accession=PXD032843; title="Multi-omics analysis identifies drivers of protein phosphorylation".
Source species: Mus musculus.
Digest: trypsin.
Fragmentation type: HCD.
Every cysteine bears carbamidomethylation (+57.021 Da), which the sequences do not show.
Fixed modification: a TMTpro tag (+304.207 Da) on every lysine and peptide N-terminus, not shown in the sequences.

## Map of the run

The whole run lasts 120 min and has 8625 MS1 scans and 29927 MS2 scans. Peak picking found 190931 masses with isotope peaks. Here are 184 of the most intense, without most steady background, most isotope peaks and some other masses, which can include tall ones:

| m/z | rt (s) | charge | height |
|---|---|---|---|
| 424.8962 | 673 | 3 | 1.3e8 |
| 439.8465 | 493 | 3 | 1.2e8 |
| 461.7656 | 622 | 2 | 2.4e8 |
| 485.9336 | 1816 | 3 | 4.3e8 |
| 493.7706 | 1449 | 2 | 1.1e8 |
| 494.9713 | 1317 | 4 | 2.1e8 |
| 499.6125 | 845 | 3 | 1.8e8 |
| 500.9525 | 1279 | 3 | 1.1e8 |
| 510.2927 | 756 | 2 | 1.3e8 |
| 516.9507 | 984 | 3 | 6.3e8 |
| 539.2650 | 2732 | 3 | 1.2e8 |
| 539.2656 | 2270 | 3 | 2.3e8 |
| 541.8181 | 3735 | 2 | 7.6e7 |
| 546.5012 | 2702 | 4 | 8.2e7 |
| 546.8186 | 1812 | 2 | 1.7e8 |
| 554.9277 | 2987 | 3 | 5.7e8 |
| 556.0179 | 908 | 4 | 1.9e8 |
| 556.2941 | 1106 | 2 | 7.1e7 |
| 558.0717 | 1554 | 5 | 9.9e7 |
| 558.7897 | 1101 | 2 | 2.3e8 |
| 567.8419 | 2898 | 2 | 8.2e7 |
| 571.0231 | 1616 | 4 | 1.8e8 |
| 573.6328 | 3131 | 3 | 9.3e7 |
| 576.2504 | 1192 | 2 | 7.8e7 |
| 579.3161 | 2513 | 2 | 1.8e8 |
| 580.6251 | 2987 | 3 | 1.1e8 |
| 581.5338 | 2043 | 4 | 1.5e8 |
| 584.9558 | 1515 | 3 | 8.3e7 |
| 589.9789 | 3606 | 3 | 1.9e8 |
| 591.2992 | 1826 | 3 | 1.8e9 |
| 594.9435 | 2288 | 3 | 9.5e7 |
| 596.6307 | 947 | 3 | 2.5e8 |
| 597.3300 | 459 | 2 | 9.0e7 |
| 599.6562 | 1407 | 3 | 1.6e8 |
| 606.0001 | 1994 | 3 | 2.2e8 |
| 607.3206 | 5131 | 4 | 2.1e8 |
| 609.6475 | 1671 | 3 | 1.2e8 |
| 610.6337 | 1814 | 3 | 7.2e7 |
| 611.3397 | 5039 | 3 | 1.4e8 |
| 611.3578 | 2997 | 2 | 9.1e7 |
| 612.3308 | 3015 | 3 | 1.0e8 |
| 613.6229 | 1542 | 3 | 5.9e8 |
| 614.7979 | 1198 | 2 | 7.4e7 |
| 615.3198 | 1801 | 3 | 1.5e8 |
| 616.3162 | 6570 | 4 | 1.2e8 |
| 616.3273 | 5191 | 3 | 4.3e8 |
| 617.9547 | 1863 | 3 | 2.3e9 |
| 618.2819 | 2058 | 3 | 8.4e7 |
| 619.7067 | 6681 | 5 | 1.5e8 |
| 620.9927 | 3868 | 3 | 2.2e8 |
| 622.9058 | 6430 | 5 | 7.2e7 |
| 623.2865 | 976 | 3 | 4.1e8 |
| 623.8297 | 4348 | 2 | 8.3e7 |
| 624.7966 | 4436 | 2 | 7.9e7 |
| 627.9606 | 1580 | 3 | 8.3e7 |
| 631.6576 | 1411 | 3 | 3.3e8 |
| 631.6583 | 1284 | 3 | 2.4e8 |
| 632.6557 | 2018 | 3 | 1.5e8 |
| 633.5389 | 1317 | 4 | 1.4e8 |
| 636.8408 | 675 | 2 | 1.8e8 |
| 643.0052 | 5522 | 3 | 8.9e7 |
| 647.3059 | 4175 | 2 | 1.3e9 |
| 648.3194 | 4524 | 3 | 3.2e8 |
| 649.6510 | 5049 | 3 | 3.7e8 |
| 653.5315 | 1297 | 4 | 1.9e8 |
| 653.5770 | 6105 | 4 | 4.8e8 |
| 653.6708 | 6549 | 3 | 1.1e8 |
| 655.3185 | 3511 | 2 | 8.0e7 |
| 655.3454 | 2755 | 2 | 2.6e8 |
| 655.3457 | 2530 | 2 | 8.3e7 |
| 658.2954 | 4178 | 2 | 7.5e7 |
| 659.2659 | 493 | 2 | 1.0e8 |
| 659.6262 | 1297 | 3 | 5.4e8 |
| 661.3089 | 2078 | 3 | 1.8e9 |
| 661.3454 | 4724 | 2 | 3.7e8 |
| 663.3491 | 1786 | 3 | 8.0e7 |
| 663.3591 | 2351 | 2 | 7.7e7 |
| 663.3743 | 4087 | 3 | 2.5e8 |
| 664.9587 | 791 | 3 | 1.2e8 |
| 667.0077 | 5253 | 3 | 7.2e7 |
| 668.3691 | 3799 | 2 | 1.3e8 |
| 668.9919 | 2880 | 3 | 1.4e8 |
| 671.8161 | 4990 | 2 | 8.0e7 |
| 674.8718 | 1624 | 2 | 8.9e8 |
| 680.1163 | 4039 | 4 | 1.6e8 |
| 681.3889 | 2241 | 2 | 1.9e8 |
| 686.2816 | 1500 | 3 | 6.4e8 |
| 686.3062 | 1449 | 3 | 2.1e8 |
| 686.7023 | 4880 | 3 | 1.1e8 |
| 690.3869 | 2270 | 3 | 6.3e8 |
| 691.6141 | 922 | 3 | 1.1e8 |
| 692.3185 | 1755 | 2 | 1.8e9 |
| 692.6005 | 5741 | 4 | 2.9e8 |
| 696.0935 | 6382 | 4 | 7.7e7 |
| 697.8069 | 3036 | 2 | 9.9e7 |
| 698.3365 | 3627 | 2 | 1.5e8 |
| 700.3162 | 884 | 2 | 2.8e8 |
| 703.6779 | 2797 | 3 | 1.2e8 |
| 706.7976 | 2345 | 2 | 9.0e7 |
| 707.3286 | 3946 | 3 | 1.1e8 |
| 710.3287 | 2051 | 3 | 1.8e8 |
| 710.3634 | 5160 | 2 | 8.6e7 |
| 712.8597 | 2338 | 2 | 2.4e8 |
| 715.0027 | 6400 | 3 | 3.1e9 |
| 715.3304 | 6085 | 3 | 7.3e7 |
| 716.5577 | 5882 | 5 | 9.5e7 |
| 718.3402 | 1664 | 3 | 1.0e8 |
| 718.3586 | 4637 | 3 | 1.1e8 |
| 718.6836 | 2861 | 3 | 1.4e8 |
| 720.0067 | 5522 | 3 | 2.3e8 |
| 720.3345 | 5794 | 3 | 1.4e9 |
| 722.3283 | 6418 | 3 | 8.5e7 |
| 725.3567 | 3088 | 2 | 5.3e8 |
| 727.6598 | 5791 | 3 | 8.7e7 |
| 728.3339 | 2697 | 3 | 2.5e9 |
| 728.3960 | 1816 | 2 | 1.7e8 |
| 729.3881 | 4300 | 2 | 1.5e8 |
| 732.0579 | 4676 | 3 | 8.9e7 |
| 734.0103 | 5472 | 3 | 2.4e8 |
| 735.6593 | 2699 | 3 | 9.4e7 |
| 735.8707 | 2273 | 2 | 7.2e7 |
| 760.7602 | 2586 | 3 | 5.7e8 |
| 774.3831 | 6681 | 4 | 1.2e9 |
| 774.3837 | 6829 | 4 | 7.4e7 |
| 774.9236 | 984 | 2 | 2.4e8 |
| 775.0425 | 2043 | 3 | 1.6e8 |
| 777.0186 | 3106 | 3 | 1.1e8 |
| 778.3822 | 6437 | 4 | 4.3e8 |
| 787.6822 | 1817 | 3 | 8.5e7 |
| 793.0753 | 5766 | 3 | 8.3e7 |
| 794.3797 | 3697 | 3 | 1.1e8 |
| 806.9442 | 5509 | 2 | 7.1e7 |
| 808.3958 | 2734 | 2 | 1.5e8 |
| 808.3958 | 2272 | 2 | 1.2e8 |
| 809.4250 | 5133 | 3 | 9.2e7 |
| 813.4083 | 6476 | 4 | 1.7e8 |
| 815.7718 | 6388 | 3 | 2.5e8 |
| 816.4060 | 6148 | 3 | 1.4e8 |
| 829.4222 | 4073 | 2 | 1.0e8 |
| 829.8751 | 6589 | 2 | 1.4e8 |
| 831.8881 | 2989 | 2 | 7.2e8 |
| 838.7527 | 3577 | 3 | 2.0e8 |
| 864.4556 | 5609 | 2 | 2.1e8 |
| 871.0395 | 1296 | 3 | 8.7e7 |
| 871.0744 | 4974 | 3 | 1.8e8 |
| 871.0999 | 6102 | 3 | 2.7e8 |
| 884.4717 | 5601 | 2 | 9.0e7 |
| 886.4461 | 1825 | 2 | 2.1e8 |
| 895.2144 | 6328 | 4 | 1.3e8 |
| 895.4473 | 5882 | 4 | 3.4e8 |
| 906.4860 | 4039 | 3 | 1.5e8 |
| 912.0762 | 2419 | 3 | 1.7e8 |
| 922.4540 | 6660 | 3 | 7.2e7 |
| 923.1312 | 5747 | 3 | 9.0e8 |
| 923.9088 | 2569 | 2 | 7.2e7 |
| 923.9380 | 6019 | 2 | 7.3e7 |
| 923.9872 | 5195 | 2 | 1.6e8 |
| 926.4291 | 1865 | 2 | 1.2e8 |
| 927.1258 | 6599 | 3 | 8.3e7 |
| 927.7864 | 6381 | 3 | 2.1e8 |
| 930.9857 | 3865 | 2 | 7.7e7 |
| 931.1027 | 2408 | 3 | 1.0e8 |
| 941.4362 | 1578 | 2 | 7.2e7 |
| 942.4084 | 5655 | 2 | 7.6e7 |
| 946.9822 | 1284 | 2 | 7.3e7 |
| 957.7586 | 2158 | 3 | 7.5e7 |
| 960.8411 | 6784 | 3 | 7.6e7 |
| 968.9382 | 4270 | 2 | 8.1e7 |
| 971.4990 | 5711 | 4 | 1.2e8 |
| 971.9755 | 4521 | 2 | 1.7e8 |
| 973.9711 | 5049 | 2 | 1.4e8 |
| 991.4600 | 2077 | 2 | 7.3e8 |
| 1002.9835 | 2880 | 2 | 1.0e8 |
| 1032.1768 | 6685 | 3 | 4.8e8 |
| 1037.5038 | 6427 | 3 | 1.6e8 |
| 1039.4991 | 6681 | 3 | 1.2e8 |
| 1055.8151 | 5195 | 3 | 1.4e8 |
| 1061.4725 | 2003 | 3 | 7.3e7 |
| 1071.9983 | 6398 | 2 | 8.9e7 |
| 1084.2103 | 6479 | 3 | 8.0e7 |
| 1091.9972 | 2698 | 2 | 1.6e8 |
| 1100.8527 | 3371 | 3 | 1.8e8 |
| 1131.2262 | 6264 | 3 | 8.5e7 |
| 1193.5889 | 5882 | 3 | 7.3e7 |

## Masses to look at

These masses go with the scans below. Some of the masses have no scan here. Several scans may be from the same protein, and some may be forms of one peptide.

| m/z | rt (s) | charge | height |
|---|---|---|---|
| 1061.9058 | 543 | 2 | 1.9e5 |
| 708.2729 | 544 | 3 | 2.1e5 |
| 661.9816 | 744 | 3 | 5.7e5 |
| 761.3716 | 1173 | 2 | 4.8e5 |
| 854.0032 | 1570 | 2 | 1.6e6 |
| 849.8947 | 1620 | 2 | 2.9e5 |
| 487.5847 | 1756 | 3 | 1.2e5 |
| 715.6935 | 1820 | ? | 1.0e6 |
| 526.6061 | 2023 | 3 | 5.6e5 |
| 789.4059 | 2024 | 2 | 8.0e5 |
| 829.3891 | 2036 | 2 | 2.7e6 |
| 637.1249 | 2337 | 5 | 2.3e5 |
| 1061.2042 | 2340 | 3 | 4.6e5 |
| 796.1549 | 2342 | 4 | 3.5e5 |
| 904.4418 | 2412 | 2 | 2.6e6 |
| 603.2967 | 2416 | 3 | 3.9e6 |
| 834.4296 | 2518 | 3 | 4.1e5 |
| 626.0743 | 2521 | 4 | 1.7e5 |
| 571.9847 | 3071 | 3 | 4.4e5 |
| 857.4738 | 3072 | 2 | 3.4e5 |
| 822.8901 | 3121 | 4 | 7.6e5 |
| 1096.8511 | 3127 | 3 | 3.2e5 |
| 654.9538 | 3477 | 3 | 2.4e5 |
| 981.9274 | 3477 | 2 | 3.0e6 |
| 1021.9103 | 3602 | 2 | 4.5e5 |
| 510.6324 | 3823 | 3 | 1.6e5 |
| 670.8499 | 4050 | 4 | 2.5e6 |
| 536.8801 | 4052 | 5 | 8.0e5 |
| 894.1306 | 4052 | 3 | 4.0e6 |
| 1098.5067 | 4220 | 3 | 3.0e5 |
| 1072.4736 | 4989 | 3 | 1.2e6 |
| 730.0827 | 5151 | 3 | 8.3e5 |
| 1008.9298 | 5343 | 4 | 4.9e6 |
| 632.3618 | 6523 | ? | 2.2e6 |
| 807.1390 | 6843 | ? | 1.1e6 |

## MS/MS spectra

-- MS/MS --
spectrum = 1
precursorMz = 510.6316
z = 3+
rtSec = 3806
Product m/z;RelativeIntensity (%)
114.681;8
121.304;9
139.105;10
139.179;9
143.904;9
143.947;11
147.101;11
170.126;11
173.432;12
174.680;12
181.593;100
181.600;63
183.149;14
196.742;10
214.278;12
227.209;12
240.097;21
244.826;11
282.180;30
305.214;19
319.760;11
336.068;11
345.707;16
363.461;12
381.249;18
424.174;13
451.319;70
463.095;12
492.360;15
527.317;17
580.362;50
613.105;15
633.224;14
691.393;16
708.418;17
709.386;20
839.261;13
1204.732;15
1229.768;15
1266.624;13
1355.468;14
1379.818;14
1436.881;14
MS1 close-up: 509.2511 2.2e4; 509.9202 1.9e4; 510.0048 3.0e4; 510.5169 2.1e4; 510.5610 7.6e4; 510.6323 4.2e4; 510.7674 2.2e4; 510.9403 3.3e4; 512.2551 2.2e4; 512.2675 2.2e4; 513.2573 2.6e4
Shortlist: unknown

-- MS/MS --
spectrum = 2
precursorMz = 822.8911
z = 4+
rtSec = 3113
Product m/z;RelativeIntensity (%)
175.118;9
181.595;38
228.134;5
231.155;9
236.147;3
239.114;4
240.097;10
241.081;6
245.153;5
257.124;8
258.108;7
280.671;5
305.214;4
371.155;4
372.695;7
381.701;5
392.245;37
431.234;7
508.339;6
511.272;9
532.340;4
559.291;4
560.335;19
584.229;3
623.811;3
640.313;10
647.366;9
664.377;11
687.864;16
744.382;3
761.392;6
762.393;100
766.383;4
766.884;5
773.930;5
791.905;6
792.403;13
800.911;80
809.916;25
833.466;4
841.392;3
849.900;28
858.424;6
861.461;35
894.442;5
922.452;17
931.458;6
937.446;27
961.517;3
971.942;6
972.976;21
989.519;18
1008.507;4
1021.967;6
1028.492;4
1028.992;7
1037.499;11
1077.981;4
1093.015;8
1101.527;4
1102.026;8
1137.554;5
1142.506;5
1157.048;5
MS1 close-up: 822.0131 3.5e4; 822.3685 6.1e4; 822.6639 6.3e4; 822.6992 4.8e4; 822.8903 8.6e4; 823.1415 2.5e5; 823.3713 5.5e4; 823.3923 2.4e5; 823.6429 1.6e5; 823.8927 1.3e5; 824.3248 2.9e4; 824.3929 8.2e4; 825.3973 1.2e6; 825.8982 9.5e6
Shortlist:
1. SPASDVQQETGADPEVRLS[Phospho]PAEEAHQR (99%)
From: Unconventional myosin-XVIIIa (Myo18a, A0A4Y5WWJ7)
Fragment assignments:
  175.118 y1
  228.134 internal-VQ
  240.097 internal-QE-H2O
  257.124 y6³⁺
  258.108 internal-QE
  305.214 tag ion
  371.155 internal-PASD
  392.245 b1
  511.272 y4
  532.340 a3
  560.335 b3
  640.313 y5
  647.366 b4
  687.864 y12-H3PO4²⁺
  744.382 b5-H2O
  762.393 b5
  800.911 y14-H3PO4²⁺
  833.466 a6
  841.392 y14-NH3²⁺
  849.900 y14²⁺
  858.424 y15-H3PO4²⁺
  861.461 b6
  922.452 y17-H3PO4²⁺
  937.446 y8
  972.976 y18-H3PO4²⁺
  989.519 b7
  1021.967 y18²⁺
  1037.499 y19-H3PO4²⁺
  1077.981 y19-NH3²⁺
  1101.527 y20-H3PO4²⁺
  1102.026 y20-H3PO4²⁺+i

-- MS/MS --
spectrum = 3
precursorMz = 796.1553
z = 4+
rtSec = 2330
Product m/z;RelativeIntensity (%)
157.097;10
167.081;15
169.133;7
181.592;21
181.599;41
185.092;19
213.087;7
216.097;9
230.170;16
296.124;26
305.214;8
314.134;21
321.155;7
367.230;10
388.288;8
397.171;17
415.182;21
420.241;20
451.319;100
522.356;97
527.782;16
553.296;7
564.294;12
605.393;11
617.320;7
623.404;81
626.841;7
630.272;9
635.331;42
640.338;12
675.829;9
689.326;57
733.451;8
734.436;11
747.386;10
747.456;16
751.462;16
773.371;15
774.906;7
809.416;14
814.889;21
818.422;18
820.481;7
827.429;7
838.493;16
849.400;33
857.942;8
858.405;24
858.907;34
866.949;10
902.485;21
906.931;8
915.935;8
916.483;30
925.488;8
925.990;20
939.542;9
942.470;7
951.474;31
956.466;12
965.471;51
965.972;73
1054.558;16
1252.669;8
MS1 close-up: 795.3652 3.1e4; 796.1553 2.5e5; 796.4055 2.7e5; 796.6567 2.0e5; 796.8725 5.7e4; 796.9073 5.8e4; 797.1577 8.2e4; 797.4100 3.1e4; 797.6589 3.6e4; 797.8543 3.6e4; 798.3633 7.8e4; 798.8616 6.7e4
Shortlist:
1. DGSAPPRS[Phospho]PQPATSPVPSETSQTAK (99%)
From: Unconventional myosin-XVIIIa (Myo18a, A0A4Y5WWJ7)
Fragment assignments:
  157.097 internal-SP-CO
  167.081 internal-SP-H2O
  185.092 internal-SP
  216.097 internal-SQ
  296.124 internal-PSE-H2O
  305.214 tag ion
  314.134 internal-PSE
  367.230 y4-H2O²⁺
  415.182 internal-PSET
  420.241 b1
  451.319 y1
  522.356 y2
  527.782 b8-H3PO4²⁺
  553.296 internal-PATSPV
  564.294 b3
  605.393 y3-H2O
  617.320 b4-H2O
  623.404 y3
  626.841 y9²⁺
  630.272 internal-PSETSQ
  635.331 b4
  640.338 b10-H3PO4²⁺
  689.326 b10²⁺
  733.451 y4-H2O
  734.436 y4-NH3
  751.462 y4
  773.371 b12²⁺
  774.906 b13-H3PO4²⁺
  814.889 b13-H2O²⁺
  818.422 b14-H3PO4²⁺
  820.481 y5-H2O
  838.493 y5
  858.405 b14-H2O²⁺
  858.907 b14-H2O²⁺+i
  866.949 b15-H3PO4²⁺
  906.931 b15-H2O²⁺
  915.935 b15²⁺
  916.483 b16-H3PO4²⁺
  939.542 y6
  956.466 b16-H2O²⁺
  965.471 b16²⁺
  965.972 b16²⁺+i
  1054.558 b8-H3PO4
  1252.669 y9

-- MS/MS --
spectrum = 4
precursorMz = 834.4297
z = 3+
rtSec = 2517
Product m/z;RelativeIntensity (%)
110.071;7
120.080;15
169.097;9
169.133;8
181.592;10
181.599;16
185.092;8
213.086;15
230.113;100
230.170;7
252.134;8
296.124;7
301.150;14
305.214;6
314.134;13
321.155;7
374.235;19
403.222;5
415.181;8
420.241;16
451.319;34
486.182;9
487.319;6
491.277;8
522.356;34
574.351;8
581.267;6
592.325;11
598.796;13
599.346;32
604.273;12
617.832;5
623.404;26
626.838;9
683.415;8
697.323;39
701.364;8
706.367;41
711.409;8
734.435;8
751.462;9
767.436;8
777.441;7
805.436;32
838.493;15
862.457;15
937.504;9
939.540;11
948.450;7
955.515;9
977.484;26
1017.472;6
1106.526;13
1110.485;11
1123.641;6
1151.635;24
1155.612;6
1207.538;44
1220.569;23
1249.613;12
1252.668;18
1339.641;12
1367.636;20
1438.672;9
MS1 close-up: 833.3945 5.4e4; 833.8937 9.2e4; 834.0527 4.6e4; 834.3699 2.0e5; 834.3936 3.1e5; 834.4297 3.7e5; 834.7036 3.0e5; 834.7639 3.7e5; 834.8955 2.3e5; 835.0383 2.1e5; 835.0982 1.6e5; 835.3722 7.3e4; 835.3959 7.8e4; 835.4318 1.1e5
Against scan 3, this peptide measures about 680.32 Da lighter. Shared peaks include that scan's y1, y2, y3, y4, y5, y6, y9 and y9²⁺.
Shortlist:
1. S[Phospho]PQPATSPVPSETSQTAK (99%)
From: Unconventional myosin-XVIIIa (Myo18a, A0A4Y5WWJ7)
Fragment assignments:
  296.124 internal-PSE-H2O
  301.150 internal-QTA
  305.214 tag ion
  314.134 internal-PSE
  415.181 internal-PSET
  451.319 y1
  522.356 y2
  599.346 b3-H3PO4
  617.832 y9-H2O²⁺
  623.404 y3
  626.838 y9²⁺
  697.323 b3
  734.435 y4-NH3
  751.462 y4
  767.436 b5-H3PO4
  838.493 y5
  939.540 y6
  948.450 b6-H2O
  955.515 b7-H3PO4
  1151.635 b9-H3PO4
  1155.612 y8
  1249.613 b9
  1252.668 y9

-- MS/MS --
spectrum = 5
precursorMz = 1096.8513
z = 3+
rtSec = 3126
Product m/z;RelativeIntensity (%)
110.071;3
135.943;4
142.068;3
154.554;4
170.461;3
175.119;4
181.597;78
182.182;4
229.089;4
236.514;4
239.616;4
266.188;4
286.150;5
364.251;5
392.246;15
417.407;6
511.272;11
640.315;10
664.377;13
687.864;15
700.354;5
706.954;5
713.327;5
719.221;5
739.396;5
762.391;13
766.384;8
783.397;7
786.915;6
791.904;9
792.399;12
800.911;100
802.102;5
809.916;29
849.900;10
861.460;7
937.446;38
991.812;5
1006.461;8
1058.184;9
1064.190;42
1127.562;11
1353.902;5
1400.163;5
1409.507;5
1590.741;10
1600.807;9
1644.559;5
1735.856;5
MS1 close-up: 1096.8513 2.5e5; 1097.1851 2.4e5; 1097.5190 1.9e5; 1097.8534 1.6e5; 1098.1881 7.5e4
The same neutral mass as scan 2, at another charge and at about the same time. Recurring here: scan 2's b1, b5, b6, y1, y4, y5, y8 and y14²⁺.
Shortlist:
1. SPASDVQQETGADPEVRLS[Phospho]PAEEAHQR (90%)
From: Unconventional myosin-XVIIIa (Myo18a, A0A4Y5WWJ7)
Fragment assignments:
  110.071 immonium H
  175.119 y1
  286.150 y2-NH3
  364.251 a1
  392.246 b1
  511.272 y4
  640.315 y5
  687.864 y12-H3PO4²⁺
  762.391 b5
  800.911 y14-H3PO4²⁺
  849.900 y14²⁺
  861.460 b6
  937.446 y8
  1006.461 y9-H3PO4
  1064.190 prec-H3PO4³⁺
  1127.562 b19-H3PO4²⁺
  1400.163 y26-H3PO4²⁺
  1590.741 b13
  1600.807 y14-H3PO4

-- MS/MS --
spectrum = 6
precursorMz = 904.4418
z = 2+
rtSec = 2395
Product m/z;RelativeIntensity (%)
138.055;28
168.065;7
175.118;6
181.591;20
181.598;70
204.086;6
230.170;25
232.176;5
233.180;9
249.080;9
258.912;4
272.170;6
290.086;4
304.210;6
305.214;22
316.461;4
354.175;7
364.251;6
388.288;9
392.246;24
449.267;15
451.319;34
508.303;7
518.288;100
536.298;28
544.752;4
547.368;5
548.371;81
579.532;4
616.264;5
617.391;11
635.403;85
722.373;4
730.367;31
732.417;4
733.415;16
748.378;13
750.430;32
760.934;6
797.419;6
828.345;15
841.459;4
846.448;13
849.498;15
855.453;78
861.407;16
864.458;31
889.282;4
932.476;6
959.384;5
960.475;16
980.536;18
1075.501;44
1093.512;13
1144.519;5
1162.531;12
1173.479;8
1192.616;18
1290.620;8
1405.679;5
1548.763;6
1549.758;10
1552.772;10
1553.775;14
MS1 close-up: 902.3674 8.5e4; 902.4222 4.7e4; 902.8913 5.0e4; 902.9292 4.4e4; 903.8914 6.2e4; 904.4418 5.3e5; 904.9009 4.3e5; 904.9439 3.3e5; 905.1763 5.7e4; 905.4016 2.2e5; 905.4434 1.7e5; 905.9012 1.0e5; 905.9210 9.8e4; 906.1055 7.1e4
Shortlist:
1. SGS[Phospho]PDMVDSPK (99%)
From: Unconventional myosin-XVIIIa (Myo18a, A0A4Y5WWJ7)
Fragment assignments:
  305.214 tag ion
  364.251 a1
  392.246 b1
  449.267 b2
  451.319 y1
  518.288 b3-H3PO4
  548.371 y2
  616.264 b3
  617.391 y3-H2O
  635.403 y3
  730.367 b5-H3PO4
  732.417 y4-H2O
  750.430 y4
  828.345 b5
  849.498 y5
  855.453 prec-H3PO4²⁺
  861.407 b6-H3PO4
  959.384 b6
  960.475 b7-H3PO4
  980.536 y6
  1075.501 b8-H3PO4
  1162.531 b9-H3PO4
  1173.479 b8
  1192.616 y8

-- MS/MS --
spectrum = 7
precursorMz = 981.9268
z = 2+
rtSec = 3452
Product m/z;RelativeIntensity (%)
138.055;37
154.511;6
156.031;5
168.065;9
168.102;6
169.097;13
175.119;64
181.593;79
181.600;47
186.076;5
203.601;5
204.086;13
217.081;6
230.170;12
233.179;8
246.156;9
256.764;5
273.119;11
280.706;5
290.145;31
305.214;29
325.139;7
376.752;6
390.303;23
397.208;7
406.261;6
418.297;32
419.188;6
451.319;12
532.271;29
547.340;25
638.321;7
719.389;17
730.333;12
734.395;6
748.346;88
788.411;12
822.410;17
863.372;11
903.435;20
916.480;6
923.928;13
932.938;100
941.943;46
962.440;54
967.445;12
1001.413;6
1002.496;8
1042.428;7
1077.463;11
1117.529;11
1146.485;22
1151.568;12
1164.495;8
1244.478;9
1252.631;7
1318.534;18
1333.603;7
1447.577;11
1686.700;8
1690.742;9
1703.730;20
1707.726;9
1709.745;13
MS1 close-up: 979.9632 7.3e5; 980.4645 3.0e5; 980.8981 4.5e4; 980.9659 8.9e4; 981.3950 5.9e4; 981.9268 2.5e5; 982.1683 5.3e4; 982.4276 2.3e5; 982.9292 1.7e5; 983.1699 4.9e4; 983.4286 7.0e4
Shortlist:
1. LEGDS[Phospho]DVDSELEDR (99%)
From: Unconventional myosin-XVIIIa (Myo18a, A0A4Y5WWJ7)
Fragment assignments:
  175.119 y1
  217.081 internal-SE
  273.119 y2-NH3
  290.145 y2
  305.214 tag ion
  390.303 a1
  418.297 b1
  419.188 y3
  532.271 y4
  547.340 b2
  719.389 b4
  730.333 y6-H2O
  748.346 y6
  788.411 b5-H3PO4
  863.372 y7
  903.435 b6-H3PO4
  932.938 prec-H3PO4²⁺
  962.440 y8
  1001.413 b6
  1002.496 b7-H3PO4
  1077.463 y9
  1117.529 b8-H3PO4
  1146.485 y10-H3PO4
  1318.534 y12-H3PO4
  1333.603 b10-H3PO4
  1447.577 y13-H3PO4

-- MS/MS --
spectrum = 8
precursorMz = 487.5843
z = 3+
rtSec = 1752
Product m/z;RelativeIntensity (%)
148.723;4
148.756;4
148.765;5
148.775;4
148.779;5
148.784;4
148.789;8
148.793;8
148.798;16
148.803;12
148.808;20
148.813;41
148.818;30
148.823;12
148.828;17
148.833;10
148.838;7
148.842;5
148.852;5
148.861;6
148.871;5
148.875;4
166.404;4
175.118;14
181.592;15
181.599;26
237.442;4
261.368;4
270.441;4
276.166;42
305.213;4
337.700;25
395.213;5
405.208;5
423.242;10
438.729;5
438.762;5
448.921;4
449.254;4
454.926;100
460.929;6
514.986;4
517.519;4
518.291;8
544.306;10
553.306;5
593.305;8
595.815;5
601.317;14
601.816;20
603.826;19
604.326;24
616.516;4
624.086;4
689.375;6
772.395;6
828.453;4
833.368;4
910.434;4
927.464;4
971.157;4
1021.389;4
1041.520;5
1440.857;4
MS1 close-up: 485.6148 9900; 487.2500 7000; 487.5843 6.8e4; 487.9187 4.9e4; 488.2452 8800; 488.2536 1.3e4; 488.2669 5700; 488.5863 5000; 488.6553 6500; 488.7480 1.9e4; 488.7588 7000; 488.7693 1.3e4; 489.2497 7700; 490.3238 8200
Shortlist:
1. LS[Phospho]SDRLETR (75%)
2. LSS[Phospho]DRLETR (20%)
From: Unconventional myosin-XVIIIa (Myo18a, A0A4Y5WWJ7)
Fragment assignments for the leading candidate:
  175.118 y1
  276.166 y2
  305.213 tag ion
  337.700 y5²⁺
  395.213 y6²⁺
  405.208 y3
  423.242 b5-H3PO4²⁺
  438.729 y7²⁺
  454.926 prec-H3PO4³⁺
  518.291 y4
  544.306 b7-H3PO4²⁺
  689.375 b4-H3PO4
  772.395 y6-NH3

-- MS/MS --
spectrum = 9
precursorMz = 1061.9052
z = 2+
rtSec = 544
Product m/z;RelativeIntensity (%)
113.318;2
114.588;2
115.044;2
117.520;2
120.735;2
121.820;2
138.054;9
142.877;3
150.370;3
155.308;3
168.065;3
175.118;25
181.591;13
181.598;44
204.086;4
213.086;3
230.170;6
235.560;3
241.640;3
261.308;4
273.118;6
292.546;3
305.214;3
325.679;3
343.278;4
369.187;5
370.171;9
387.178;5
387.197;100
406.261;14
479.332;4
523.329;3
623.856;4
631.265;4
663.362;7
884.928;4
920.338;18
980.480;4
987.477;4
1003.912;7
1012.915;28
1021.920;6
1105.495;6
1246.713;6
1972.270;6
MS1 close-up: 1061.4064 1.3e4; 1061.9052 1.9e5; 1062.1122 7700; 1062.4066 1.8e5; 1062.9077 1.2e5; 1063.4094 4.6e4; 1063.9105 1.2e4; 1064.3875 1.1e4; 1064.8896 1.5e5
Shortlist:
1. TQES[Phospho]EEDCEEDPDR (90%)
From: Presenilin-2 (Psen2, Q61144)
Fragment assignments:
  175.118 y1
  213.086 internal-DP
  273.118 y2-NH3
  305.214 tag ion
  369.187 y3-H2O
  370.171 y3-NH3
  387.197 y3
  406.261 b1
  631.265 y5
  663.362 b3
  920.338 y7
  1012.915 prec-H3PO4²⁺
  1105.495 b7-H3PO4

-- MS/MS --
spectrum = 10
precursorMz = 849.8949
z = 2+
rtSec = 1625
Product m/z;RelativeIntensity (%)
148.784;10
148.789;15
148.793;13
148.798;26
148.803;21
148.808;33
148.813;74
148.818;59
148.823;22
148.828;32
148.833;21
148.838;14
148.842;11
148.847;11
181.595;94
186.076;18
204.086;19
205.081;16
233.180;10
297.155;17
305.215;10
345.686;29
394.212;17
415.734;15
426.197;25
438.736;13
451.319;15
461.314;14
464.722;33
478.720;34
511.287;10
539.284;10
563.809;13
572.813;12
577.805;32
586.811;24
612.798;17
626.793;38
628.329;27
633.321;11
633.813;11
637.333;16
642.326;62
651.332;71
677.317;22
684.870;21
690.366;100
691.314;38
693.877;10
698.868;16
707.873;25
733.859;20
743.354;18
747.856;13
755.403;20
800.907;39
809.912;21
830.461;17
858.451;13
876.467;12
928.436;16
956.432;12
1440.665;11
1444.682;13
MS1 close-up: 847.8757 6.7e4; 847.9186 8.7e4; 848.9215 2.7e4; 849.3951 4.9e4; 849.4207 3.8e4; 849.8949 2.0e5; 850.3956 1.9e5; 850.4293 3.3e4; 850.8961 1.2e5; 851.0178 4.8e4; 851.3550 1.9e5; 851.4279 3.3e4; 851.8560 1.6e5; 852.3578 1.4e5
Shortlist:
1. RCS[Phospho]PAPAQELAD (99%)
From: Unconventional myosin-XVIIIa (Myo18a, A0A4Y5WWJ7)
Fragment assignments:
  205.081 y2
  297.155 internal-PAQ
  305.215 tag ion
  426.197 internal-PAQE
  461.314 b1
  539.284 internal-PAQEL
  577.805 b8-H3PO4²⁺
  626.793 b8²⁺
  642.326 b9-H3PO4²⁺
  690.366 b3-H3PO4
  691.314 b9²⁺
  698.868 b10-H3PO4²⁺
  743.354 y7
  747.856 b10²⁺
  800.907 prec-H3PO4²⁺
  858.451 b5-H3PO4
  928.436 a5
  956.432 b5

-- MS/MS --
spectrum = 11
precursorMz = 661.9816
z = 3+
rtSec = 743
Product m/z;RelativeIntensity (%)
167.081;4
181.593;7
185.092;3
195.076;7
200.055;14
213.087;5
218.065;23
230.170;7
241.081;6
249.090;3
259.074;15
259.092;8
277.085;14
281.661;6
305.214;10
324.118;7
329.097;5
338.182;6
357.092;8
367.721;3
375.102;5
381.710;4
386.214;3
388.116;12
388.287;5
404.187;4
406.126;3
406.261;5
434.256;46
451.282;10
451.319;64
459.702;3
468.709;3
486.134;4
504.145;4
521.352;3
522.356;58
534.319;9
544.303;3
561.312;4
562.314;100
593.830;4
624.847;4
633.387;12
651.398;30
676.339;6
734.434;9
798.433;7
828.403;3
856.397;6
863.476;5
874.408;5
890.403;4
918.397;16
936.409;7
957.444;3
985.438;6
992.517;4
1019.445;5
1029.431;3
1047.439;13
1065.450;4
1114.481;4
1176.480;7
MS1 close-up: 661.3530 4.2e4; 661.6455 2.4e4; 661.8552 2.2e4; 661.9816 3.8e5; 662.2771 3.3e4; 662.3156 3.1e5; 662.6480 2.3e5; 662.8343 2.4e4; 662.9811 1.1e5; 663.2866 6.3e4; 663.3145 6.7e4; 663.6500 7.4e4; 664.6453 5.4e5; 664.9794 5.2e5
Shortlist:
1. QEAGASGCST[Phospho]EAK (35%)
2. QEAGAS[Phospho]GCSTEAK (30%)
3. QEAGASGCS[Phospho]TEAK (5%)
From: Centrosomal protein of 170 kDa (Cep170, Q6A065), if the peptide is right
Fragment assignments for the leading candidate:
  305.214 tag ion
  367.721 y4-H3PO4²⁺
  451.319 y1
  522.356 y2
  534.319 a2
  544.303 b2-H2O
  562.314 b2
  633.387 y3-H2O
  651.398 y3
  734.434 y4-H3PO4

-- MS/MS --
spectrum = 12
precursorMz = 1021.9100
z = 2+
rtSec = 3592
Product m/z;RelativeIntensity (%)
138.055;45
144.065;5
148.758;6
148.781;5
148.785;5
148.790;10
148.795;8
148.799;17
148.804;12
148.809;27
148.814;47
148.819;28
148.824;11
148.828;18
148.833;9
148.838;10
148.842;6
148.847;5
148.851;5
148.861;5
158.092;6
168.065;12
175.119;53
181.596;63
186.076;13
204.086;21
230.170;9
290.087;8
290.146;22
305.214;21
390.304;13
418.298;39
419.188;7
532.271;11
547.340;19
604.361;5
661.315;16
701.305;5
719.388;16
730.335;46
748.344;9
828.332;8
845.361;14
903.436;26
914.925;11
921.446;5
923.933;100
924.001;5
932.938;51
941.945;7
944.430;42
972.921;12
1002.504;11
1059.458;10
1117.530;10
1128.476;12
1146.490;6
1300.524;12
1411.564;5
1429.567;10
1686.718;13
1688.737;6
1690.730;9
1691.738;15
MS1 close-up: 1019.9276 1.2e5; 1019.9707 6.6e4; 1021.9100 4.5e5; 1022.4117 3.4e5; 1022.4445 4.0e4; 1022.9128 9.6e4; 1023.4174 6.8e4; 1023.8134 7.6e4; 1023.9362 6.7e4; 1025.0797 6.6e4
Against scan 7, this peptide measures about 79.97 Da heavier. Shared peaks include scan 7's b1, b2, b4, y1, y2, y3 and y4.
Shortlist:
1. LEGDS[Phospho]DVDS[Phospho]ELEDR (99%)
From: Unconventional myosin-XVIIIa (Myo18a, A0A4Y5WWJ7)
Fragment assignments:
  158.092 y1-NH3
  175.119 y1
  290.146 y2
  305.214 tag ion
  390.304 a1
  418.298 b1
  419.188 y3
  532.271 y4
  547.340 b2
  604.361 b3
  661.315 y5
  719.388 b4
  730.335 y6-H3PO4
  845.361 y7-H3PO4
  903.436 b6-H3PO4
  944.430 y8-H3PO4
  972.921 prec-H3PO4²⁺
  1002.504 b7-H3PO4
  1059.458 y9-H3PO4
  1117.530 b8-H3PO4

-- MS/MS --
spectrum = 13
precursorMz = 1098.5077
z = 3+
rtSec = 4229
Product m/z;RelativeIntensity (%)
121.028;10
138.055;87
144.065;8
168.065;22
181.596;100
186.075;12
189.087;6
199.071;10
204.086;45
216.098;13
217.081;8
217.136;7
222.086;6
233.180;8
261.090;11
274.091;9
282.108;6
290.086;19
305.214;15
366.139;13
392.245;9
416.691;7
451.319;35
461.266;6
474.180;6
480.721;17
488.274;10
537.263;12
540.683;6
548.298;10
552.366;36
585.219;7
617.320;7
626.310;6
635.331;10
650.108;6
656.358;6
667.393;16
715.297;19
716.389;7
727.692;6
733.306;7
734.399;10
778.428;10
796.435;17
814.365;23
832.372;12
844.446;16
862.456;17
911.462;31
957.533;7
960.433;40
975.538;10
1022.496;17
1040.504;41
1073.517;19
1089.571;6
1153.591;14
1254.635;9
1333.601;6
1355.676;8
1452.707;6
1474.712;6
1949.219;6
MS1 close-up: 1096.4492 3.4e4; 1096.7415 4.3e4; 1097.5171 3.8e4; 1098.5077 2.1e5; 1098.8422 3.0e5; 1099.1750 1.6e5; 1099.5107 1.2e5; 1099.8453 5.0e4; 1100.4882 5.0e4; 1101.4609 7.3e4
Shortlist:
1. SS[Phospho]SSVQLMESSESTNTTIEDEDTK (75%)
2. SSS[Phospho]SVQLMESSESTNTTIEDEDTK (20%)
From: Isoform Alpha KAP of Calcium/calmodulin-dependent protein kinase type II subunit alpha (Camk2a, P11798-2)
Fragment assignments for the leading candidate:
  189.087 internal-ST
  199.071 internal-ES-H2O
  216.098 internal-TN
  217.081 internal-ES
  261.090 internal-ME
  305.214 tag ion
  392.245 b1
  451.319 y1
  461.266 b2-H3PO4
  548.298 b3-H3PO4
  552.366 y2
  635.331 b4-H3PO4
  667.393 y3
  715.297 b4-H2O
  733.306 b4
  734.399 b5-H3PO4
  778.428 y4-H2O
  796.435 y4
  814.365 b5-H2O
  832.372 b5
  862.456 b6-H3PO4
  911.462 y5
  960.433 b6
  975.538 b7-H3PO4
  1022.496 y6-H2O
  1040.504 y6
  1073.517 b7
  1153.591 y7
  1254.635 y8
  1333.601 b9
  1355.676 y9
  1452.707 y10-NH3

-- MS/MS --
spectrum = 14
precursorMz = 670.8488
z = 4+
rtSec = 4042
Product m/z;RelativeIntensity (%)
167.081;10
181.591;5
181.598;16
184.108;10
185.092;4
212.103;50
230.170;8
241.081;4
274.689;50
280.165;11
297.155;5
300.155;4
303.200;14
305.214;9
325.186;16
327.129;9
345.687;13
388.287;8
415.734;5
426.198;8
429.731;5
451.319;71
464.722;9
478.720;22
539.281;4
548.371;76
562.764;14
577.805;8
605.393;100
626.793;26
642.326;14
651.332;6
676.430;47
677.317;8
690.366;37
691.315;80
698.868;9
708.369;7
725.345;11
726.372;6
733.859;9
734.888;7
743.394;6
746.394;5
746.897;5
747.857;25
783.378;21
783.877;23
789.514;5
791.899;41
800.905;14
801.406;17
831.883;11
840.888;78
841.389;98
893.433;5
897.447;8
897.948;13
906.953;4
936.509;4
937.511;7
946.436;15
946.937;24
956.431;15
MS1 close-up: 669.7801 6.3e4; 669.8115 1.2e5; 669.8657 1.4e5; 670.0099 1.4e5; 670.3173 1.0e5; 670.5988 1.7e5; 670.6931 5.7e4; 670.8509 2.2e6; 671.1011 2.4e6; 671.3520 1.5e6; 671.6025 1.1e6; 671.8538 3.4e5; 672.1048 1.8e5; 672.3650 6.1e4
Against scan 10, the neutral mass is about 981.59 Da heavier. Recurring here: that scan's b5, b8²⁺, b9²⁺ and b10²⁺.
Shortlist:
1. RCS[Phospho]PAPAQELADPNLAGPK (99%)
From: Unconventional myosin-XVIIIa (Myo18a, A0A4Y5WWJ7)
Fragment assignments:
  184.108 internal-PN-CO
  212.103 internal-PN
  274.689 y2²⁺
  297.155 internal-PAQ
  300.155 internal-LAD
  303.200 y3²⁺
  305.214 tag ion
  325.186 internal-PNL
  327.129 internal-DPN
  345.687 b3-H3PO4²⁺
  426.198 internal-PAQE
  429.731 b5-H3PO4²⁺
  451.319 y1
  478.720 b5²⁺
  539.281 internal-PAQEL
  548.371 y2
  562.764 b7²⁺
  577.805 b8-H3PO4²⁺
  605.393 y3
  626.793 b8²⁺
  642.326 b9-H3PO4²⁺
  676.430 y4
  690.366 b3-H3PO4
  691.315 b9²⁺
  698.868 b10-H3PO4²⁺
  747.857 b10²⁺
  783.378 b11²⁺
  783.877 b11²⁺+i
  789.514 y5
  791.899 b12-H3PO4²⁺
  831.883 b12-H2O²⁺
  840.888 b12²⁺
  841.389 b12²⁺+i
  897.447 b14-H3PO4²⁺
  897.948 b14-H3PO4²⁺+i
  946.436 b14²⁺
  946.937 b14²⁺+i
  956.431 b5

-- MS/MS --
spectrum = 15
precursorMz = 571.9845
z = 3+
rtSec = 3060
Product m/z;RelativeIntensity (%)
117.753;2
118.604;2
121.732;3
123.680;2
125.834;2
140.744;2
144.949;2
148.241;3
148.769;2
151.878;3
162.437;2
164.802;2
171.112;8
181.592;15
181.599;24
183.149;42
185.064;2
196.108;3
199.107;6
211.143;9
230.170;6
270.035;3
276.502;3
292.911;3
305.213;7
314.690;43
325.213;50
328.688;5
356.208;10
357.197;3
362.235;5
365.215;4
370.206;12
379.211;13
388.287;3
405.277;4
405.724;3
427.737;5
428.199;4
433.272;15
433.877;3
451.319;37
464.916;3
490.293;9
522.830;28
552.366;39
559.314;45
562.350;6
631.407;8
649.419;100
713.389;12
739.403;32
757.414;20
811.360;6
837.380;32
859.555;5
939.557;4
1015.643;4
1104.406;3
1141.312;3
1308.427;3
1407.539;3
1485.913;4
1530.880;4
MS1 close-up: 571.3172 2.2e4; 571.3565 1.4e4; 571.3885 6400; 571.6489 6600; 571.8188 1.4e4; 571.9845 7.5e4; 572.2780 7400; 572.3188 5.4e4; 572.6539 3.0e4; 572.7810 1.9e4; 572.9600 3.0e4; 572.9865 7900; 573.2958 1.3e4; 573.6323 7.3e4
Shortlist:
1. GAGS[Phospho]PTPLPTK (99%)
From: BRD4-interacting chromatin-remodeling complex-associated protein (Bicra, F8VPZ9)
Fragment assignments:
  171.112 internal-PT-CO
  183.149 internal-PL-CO
  199.107 internal-PT
  211.143 internal-PL
  305.213 tag ion
  325.213 y3²⁺
  362.235 b1
  405.277 a2
  433.272 b2
  451.319 y1
  490.293 b3
  552.366 y2
  559.314 b4-H3PO4
  631.407 y3-H2O
  649.419 y3
  757.414 b6-H3PO4
  837.380 b6-H2O
  859.555 y5

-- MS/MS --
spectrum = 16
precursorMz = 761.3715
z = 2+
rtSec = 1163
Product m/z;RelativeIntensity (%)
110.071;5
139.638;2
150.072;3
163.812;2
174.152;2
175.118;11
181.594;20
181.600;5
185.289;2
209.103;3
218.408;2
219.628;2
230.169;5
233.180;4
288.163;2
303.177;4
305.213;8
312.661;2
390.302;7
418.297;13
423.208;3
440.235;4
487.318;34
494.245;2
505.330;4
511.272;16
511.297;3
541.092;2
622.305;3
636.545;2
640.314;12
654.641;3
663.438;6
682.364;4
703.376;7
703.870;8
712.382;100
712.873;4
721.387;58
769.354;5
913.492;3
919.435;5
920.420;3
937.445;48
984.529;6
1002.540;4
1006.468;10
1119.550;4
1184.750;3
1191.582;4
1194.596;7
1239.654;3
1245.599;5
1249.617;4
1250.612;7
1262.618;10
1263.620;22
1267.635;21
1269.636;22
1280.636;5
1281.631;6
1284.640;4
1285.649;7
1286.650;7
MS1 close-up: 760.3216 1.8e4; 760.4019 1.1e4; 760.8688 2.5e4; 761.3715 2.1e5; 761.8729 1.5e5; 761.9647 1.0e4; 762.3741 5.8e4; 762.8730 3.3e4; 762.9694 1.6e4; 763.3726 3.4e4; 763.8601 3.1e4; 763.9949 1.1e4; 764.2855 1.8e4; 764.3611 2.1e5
Against scan 5, the neutral mass is about 1766.80 Da lighter. Recurring here: that scan's y1, y4, y5 and y8.
Shortlist:
1. LS[Phospho]PAEEAHQR (99%)
From: Unconventional myosin-XVIIIa (Myo18a, A0A4Y5WWJ7)
Fragment assignments:
  110.071 immonium H
  175.118 y1
  209.103 internal-AH
  303.177 y2
  305.213 tag ion
  390.302 a1
  418.297 b1
  423.208 y3-NH3
  440.235 y3
  487.318 b2-H3PO4
  494.245 y4-NH3
  511.272 y4
  622.305 y5-H2O
  640.314 y5
  712.382 prec-H3PO4²⁺
  769.354 y6
  913.492 b6-H3PO4
  919.435 y8-H2O
  920.420 y8-NH3
  937.445 y8
  984.529 b7-H3PO4
  1006.468 y9-H3PO4

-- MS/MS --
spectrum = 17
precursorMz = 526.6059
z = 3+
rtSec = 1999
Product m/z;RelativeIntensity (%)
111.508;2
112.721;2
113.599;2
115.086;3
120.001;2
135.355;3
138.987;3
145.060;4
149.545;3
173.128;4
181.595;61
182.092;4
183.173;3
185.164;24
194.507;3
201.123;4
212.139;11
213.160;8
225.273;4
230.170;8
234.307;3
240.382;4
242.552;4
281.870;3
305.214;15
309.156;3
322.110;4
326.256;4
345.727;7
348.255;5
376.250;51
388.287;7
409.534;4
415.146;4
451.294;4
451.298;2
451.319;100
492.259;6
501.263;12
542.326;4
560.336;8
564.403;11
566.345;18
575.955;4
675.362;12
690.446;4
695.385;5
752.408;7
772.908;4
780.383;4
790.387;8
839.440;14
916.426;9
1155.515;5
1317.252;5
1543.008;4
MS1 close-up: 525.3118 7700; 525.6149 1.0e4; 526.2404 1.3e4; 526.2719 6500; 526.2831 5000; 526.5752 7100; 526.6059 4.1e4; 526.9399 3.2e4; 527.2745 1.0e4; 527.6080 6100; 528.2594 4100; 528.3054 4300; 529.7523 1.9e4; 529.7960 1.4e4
Shortlist:
1. APSDDGS[Phospho]LK (99%)
From: Unconventional myosin-XVIIIa (Myo18a, A0A4Y5WWJ7)
Fragment assignments:
  305.214 tag ion
  345.727 y4-H3PO4²⁺
  348.255 a1
  376.250 b1
  415.146 internal-PSDD
  451.319 y1
  542.326 b3-H2O
  560.336 b3
  564.403 y2
  675.362 b4
  690.446 y4-H3PO4
  790.387 b5
  916.426 b7-H3PO4

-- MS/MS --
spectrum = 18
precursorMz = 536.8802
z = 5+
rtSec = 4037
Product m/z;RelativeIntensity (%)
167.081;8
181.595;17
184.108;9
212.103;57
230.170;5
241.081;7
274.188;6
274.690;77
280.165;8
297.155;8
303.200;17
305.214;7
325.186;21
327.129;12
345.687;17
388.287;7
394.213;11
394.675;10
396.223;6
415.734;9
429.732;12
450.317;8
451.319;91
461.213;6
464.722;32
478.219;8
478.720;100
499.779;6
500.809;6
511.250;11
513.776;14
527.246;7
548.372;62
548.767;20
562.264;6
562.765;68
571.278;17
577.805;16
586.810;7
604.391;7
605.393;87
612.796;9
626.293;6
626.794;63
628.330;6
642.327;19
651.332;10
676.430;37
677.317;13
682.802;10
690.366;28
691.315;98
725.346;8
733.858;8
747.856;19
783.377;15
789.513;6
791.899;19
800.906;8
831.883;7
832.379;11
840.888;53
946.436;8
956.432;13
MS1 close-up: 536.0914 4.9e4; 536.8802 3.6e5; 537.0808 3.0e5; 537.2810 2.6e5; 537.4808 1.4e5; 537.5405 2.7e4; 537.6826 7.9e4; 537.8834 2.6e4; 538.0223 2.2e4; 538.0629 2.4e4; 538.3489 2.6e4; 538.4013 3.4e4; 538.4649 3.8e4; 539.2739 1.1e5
The same neutral mass as scan 14, in a different charge state and at about the same time. Shared peaks include that scan's b14²⁺, y1, y2, y2²⁺, y3, y3²⁺, y4 and y5.
Shortlist:
1. RCS[Phospho]PAPAQELADPNLAGPK (99%)
From: Unconventional myosin-XVIIIa (Myo18a, A0A4Y5WWJ7)
Fragment assignments:
  184.108 internal-PN-CO
  212.103 internal-PN
  274.690 y2²⁺
  297.155 internal-PAQ
  303.200 y3²⁺
  305.214 tag ion
  325.186 internal-PNL
  327.129 internal-DPN
  345.687 b3-H3PO4²⁺
  394.213 b4-H3PO4²⁺
  394.675 b3²⁺
  396.223 internal-PNLA
  429.732 b5-H3PO4²⁺
  451.319 y1
  478.720 b5²⁺
  500.809 y7²⁺
  513.776 b7-H3PO4²⁺
  527.246 b6²⁺
  548.372 y2
  562.765 b7²⁺
  577.805 b8-H3PO4²⁺
  605.393 y3
  626.794 b8²⁺
  642.327 b9-H3PO4²⁺
  676.430 y4
  682.802 b9-NH3²⁺
  690.366 b3-H3PO4
  691.315 b9²⁺
  747.856 b10²⁺
  783.377 b11²⁺
  789.513 y5
  791.899 b12-H3PO4²⁺
  831.883 b12-H2O²⁺
  832.379 b12-NH3²⁺
  840.888 b12²⁺
  946.436 b14²⁺
  956.432 b5

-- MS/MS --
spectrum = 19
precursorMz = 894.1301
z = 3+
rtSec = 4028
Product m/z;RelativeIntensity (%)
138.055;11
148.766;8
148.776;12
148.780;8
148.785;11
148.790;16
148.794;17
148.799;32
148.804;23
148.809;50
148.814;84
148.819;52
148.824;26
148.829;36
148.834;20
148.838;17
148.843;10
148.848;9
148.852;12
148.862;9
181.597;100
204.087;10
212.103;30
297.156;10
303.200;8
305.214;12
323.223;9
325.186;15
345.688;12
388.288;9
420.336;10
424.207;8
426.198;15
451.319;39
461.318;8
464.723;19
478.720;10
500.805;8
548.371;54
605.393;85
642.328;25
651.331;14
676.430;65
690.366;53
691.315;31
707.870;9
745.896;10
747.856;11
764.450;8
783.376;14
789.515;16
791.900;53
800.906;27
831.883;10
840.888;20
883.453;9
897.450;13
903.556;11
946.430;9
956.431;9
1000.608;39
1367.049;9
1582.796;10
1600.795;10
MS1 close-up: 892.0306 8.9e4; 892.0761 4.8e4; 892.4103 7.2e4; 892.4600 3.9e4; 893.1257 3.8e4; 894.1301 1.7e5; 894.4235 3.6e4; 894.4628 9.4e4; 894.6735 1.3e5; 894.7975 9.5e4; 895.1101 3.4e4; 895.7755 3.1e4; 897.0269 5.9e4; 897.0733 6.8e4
Same neutral mass as scan 14, at another charge and at about the same time. Shared peaks include that scan's b12²⁺, b14²⁺, y1, y2, y3, y3²⁺, y4 and y5.
Shortlist:
1. RCS[Phospho]PAPAQELADPNLAGPK (99%)
From: Unconventional myosin-XVIIIa (Myo18a, A0A4Y5WWJ7)
Fragment assignments:
  212.103 internal-PN
  297.156 internal-PAQ
  303.200 y3²⁺
  305.214 tag ion
  325.186 internal-PNL
  345.688 b3-H3PO4²⁺
  426.198 internal-PAQE
  451.319 y1
  461.318 b1
  478.720 b5²⁺
  500.805 y7²⁺
  548.371 y2
  605.393 y3
  642.328 b9-H3PO4²⁺
  676.430 y4
  690.366 b3-H3PO4
  691.315 b9²⁺
  747.856 b10²⁺
  783.376 b11²⁺
  789.515 y5
  791.900 b12-H3PO4²⁺
  831.883 b12-H2O²⁺
  840.888 b12²⁺
  897.450 b14-H3PO4²⁺
  903.556 y6
  946.430 b14²⁺
  956.431 b5
  1000.608 y7
  1582.796 b12-H3PO4

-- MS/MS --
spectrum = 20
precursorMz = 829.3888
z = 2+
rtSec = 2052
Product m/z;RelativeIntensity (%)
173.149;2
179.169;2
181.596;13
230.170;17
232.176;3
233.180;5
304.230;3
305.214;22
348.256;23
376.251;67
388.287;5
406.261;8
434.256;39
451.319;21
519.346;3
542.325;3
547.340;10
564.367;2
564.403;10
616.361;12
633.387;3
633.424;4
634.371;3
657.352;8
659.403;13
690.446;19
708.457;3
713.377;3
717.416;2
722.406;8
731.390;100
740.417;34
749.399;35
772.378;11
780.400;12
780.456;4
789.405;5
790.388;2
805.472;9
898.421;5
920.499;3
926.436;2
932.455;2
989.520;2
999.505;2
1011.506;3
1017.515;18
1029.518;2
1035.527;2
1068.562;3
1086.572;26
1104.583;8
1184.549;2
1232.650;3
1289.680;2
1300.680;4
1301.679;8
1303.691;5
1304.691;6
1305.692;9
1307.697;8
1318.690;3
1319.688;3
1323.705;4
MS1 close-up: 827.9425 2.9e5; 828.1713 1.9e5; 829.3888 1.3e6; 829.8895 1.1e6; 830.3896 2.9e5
Against scan 17, this peptide measures about 79.97 Da heavier. Shared peaks include that scan's b1, y1 and y2.
Shortlist:
1. APS[Phospho]DDGS[Phospho]LK (99%)
From: Unconventional myosin-XVIIIa (Myo18a, A0A4Y5WWJ7)
Fragment assignments:
  305.214 tag ion
  348.256 a1
  376.251 b1
  451.319 y1
  542.325 b3-H3PO4
  564.403 y2
  633.424 y3-H3PO4
  657.352 b4-H3PO4
  690.446 y4-H3PO4
  731.390 y3
  772.378 b5-H3PO4
  780.400 prec-H3PO4²⁺
  805.472 y5-H3PO4
  920.499 y6-H3PO4
  1184.549 y8-H3PO4

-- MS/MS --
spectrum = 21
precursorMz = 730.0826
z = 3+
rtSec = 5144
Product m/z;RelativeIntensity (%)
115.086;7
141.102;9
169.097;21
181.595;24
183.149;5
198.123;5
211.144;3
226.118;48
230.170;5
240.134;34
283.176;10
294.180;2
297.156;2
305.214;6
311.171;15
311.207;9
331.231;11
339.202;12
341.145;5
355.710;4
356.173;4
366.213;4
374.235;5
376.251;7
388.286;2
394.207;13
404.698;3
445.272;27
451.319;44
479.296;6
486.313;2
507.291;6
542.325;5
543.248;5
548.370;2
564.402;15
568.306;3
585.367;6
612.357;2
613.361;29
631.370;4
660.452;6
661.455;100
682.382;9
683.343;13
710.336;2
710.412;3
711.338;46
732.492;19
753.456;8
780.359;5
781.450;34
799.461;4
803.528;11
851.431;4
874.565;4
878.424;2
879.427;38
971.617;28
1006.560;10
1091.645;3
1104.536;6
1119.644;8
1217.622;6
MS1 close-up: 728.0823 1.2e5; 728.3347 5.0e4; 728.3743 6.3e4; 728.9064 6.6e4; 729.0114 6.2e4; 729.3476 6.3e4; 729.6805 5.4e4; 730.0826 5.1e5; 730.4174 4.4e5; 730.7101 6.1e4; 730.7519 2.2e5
Shortlist:
1. AS[Phospho]PAPAPQIPAAAPLK (99%)
From: BRD4-interacting chromatin-remodeling complex-associated protein (Bicra, F8VPZ9)
Fragment assignments:
  141.102 internal-PA-CO
  169.097 internal-PA
  183.149 internal-IP-CO
  198.123 internal-PQ-CO
  211.144 internal-IP
  226.118 internal-PQ
  240.134 internal-APA
  297.156 internal-APQ
  305.214 tag ion
  311.171 internal-PAAA
  331.231 y3²⁺
  339.202 internal-PQI
  376.251 b1
  394.207 internal-PAPQ
  445.272 b2-H3PO4
  451.319 y1
  486.313 y7²⁺
  507.291 internal-PAPQI
  542.325 b3-H3PO4
  543.248 b2
  564.402 y2
  613.361 b4-H3PO4
  661.455 y3
  683.343 a4
  710.412 b5-H3PO4
  711.338 b4
  732.492 y4
  781.450 b6-H3PO4
  803.528 y5
  851.431 a6
  874.565 y6
  879.427 b6
  971.617 y7
  1006.560 b8-H3PO4
  1104.536 b8
  1119.644 b9-H3PO4
  1217.622 b9

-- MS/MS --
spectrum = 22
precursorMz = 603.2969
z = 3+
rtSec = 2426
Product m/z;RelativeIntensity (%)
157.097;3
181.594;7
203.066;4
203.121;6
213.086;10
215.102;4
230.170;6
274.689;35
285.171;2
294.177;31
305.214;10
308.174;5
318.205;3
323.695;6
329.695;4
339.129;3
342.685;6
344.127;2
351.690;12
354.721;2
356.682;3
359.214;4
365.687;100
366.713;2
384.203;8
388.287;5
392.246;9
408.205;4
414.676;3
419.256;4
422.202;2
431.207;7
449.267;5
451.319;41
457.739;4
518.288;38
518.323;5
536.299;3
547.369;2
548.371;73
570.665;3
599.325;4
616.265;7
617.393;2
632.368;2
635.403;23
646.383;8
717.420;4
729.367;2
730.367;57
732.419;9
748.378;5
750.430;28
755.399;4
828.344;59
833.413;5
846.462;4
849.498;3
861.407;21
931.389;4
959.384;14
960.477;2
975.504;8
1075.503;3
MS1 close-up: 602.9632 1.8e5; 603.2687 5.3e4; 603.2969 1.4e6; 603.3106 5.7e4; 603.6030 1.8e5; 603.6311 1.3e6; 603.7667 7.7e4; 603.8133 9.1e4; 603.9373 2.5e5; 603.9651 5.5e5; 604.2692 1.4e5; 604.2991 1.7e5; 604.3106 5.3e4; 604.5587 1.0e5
The same neutral mass as scan 6, at another charge. The peaks in common include scan 6's b3, b5, b6, y1, y2, y3, y4 and y5.
Shortlist:
1. SGS[Phospho]PDMVDSPK (99%)
From: Unconventional myosin-XVIIIa (Myo18a, A0A4Y5WWJ7)
Fragment assignments:
  203.066 internal-DS
  213.086 internal-PD
  215.102 internal-VD
  274.689 y2²⁺
  305.214 tag ion
  318.205 y3²⁺
  344.127 internal-PDM
  366.713 y4-H2O²⁺
  392.246 b1
  449.267 b2
  451.319 y1
  518.288 b3-H3PO4
  548.371 y2
  616.265 b3
  617.393 y3-H2O
  635.403 y3
  730.367 b5-H3PO4
  732.419 y4-H2O
  750.430 y4
  828.344 b5
  849.498 y5
  861.407 b6-H3PO4
  931.389 a6
  959.384 b6
  960.477 b7-H3PO4
  1075.503 b8-H3PO4

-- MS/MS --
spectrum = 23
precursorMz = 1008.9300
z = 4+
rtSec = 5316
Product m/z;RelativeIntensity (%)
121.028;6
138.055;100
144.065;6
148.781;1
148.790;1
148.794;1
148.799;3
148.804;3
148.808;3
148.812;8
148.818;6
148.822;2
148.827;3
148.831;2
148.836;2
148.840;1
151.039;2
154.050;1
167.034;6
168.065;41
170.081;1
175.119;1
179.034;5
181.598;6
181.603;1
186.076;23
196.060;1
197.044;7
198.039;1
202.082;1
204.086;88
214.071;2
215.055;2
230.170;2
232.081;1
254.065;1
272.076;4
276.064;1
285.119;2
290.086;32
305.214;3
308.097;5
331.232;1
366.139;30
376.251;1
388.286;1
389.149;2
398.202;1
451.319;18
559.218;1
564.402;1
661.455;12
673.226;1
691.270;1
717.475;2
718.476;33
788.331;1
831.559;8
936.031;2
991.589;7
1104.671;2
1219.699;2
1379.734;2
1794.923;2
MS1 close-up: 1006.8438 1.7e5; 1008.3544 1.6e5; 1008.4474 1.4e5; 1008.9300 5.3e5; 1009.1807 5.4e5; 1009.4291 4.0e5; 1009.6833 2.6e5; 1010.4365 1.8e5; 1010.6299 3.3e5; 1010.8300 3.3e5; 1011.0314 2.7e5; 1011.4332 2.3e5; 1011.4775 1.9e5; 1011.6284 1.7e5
Shortlist: unknown

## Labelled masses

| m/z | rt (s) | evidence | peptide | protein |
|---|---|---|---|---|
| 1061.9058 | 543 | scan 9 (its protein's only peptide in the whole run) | TQES[Phospho]EEDCEEDPDR | Psen2 (rests on one peptide) |
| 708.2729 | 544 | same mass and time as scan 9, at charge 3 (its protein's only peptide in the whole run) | TQES[Phospho]EEDCEEDPDR | Psen2 (rests on one peptide) |
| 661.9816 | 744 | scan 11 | QEAGASGCST[Phospho]EAK (only a guess) | Cep170, if the peptide is right |
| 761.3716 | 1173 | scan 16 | LS[Phospho]PAEEAHQR | Myo18a |
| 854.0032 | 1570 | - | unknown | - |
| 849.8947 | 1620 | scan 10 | RCS[Phospho]PAPAQELAD | Myo18a |
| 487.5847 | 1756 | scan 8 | LS[Phospho]SDRLETR (site uncertain) | Myo18a |
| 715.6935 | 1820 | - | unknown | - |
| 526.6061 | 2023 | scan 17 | APSDDGS[Phospho]LK | Myo18a |
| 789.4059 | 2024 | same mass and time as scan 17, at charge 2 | APSDDGS[Phospho]LK | Myo18a |
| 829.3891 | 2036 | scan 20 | APS[Phospho]DDGS[Phospho]LK | Myo18a |
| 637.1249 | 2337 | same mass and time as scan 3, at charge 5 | DGSAPPRS[Phospho]PQPATSPVPSETSQTAK | Myo18a |
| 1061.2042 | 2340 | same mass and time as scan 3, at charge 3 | DGSAPPRS[Phospho]PQPATSPVPSETSQTAK | Myo18a |
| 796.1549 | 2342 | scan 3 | DGSAPPRS[Phospho]PQPATSPVPSETSQTAK | Myo18a |
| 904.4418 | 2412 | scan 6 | SGS[Phospho]PDMVDSPK | Myo18a |
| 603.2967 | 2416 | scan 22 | SGS[Phospho]PDMVDSPK | Myo18a |
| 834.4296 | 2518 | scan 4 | S[Phospho]PQPATSPVPSETSQTAK | Myo18a |
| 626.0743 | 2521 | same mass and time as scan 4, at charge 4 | S[Phospho]PQPATSPVPSETSQTAK | Myo18a |
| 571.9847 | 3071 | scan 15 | GAGS[Phospho]PTPLPTK | Bicra |
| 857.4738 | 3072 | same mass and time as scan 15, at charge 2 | GAGS[Phospho]PTPLPTK | Bicra |
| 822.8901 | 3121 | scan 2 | SPASDVQQETGADPEVRLS[Phospho]PAEEAHQR | Myo18a |
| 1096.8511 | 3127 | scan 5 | SPASDVQQETGADPEVRLS[Phospho]PAEEAHQR | Myo18a |
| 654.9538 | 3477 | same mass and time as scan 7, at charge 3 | LEGDS[Phospho]DVDSELEDR | Myo18a |
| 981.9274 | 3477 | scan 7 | LEGDS[Phospho]DVDSELEDR | Myo18a |
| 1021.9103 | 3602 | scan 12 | LEGDS[Phospho]DVDS[Phospho]ELEDR | Myo18a |
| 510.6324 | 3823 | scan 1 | unknown | - |
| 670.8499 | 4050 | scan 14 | RCS[Phospho]PAPAQELADPNLAGPK | Myo18a |
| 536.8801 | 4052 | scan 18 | RCS[Phospho]PAPAQELADPNLAGPK | Myo18a |
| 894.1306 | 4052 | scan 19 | RCS[Phospho]PAPAQELADPNLAGPK | Myo18a |
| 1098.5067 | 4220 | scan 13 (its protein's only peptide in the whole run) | SS[Phospho]SSVQLMESSESTNTTIEDEDTK (site uncertain) | Camk2a (rests on one peptide) |
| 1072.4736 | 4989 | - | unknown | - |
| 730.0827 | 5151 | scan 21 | AS[Phospho]PAPAPQIPAAAPLK | Bicra |
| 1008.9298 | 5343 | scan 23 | unknown | - |
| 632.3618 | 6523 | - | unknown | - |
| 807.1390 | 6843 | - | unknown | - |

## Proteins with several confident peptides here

- Scans 2, 3, 4, 5, 6, 7, 8, 10, 12, 14, 16, 17, 18, 19, 20 and 22: 10 peptides of Unconventional myosin-XVIIIa (Myo18a, A0A4Y5WWJ7). These scans cover residues 40-64, 209-219, 233-251, 262-288, 1249-1257, 1933-1946 and 1963-1971 of its 2409 residues.
- Scans 15 and 21: 2 peptides of BRD4-interacting chromatin-remodeling complex-associated protein (Bicra, F8VPZ9). These scans cover residues 756-771 and 1424-1434 of its 1578 residues.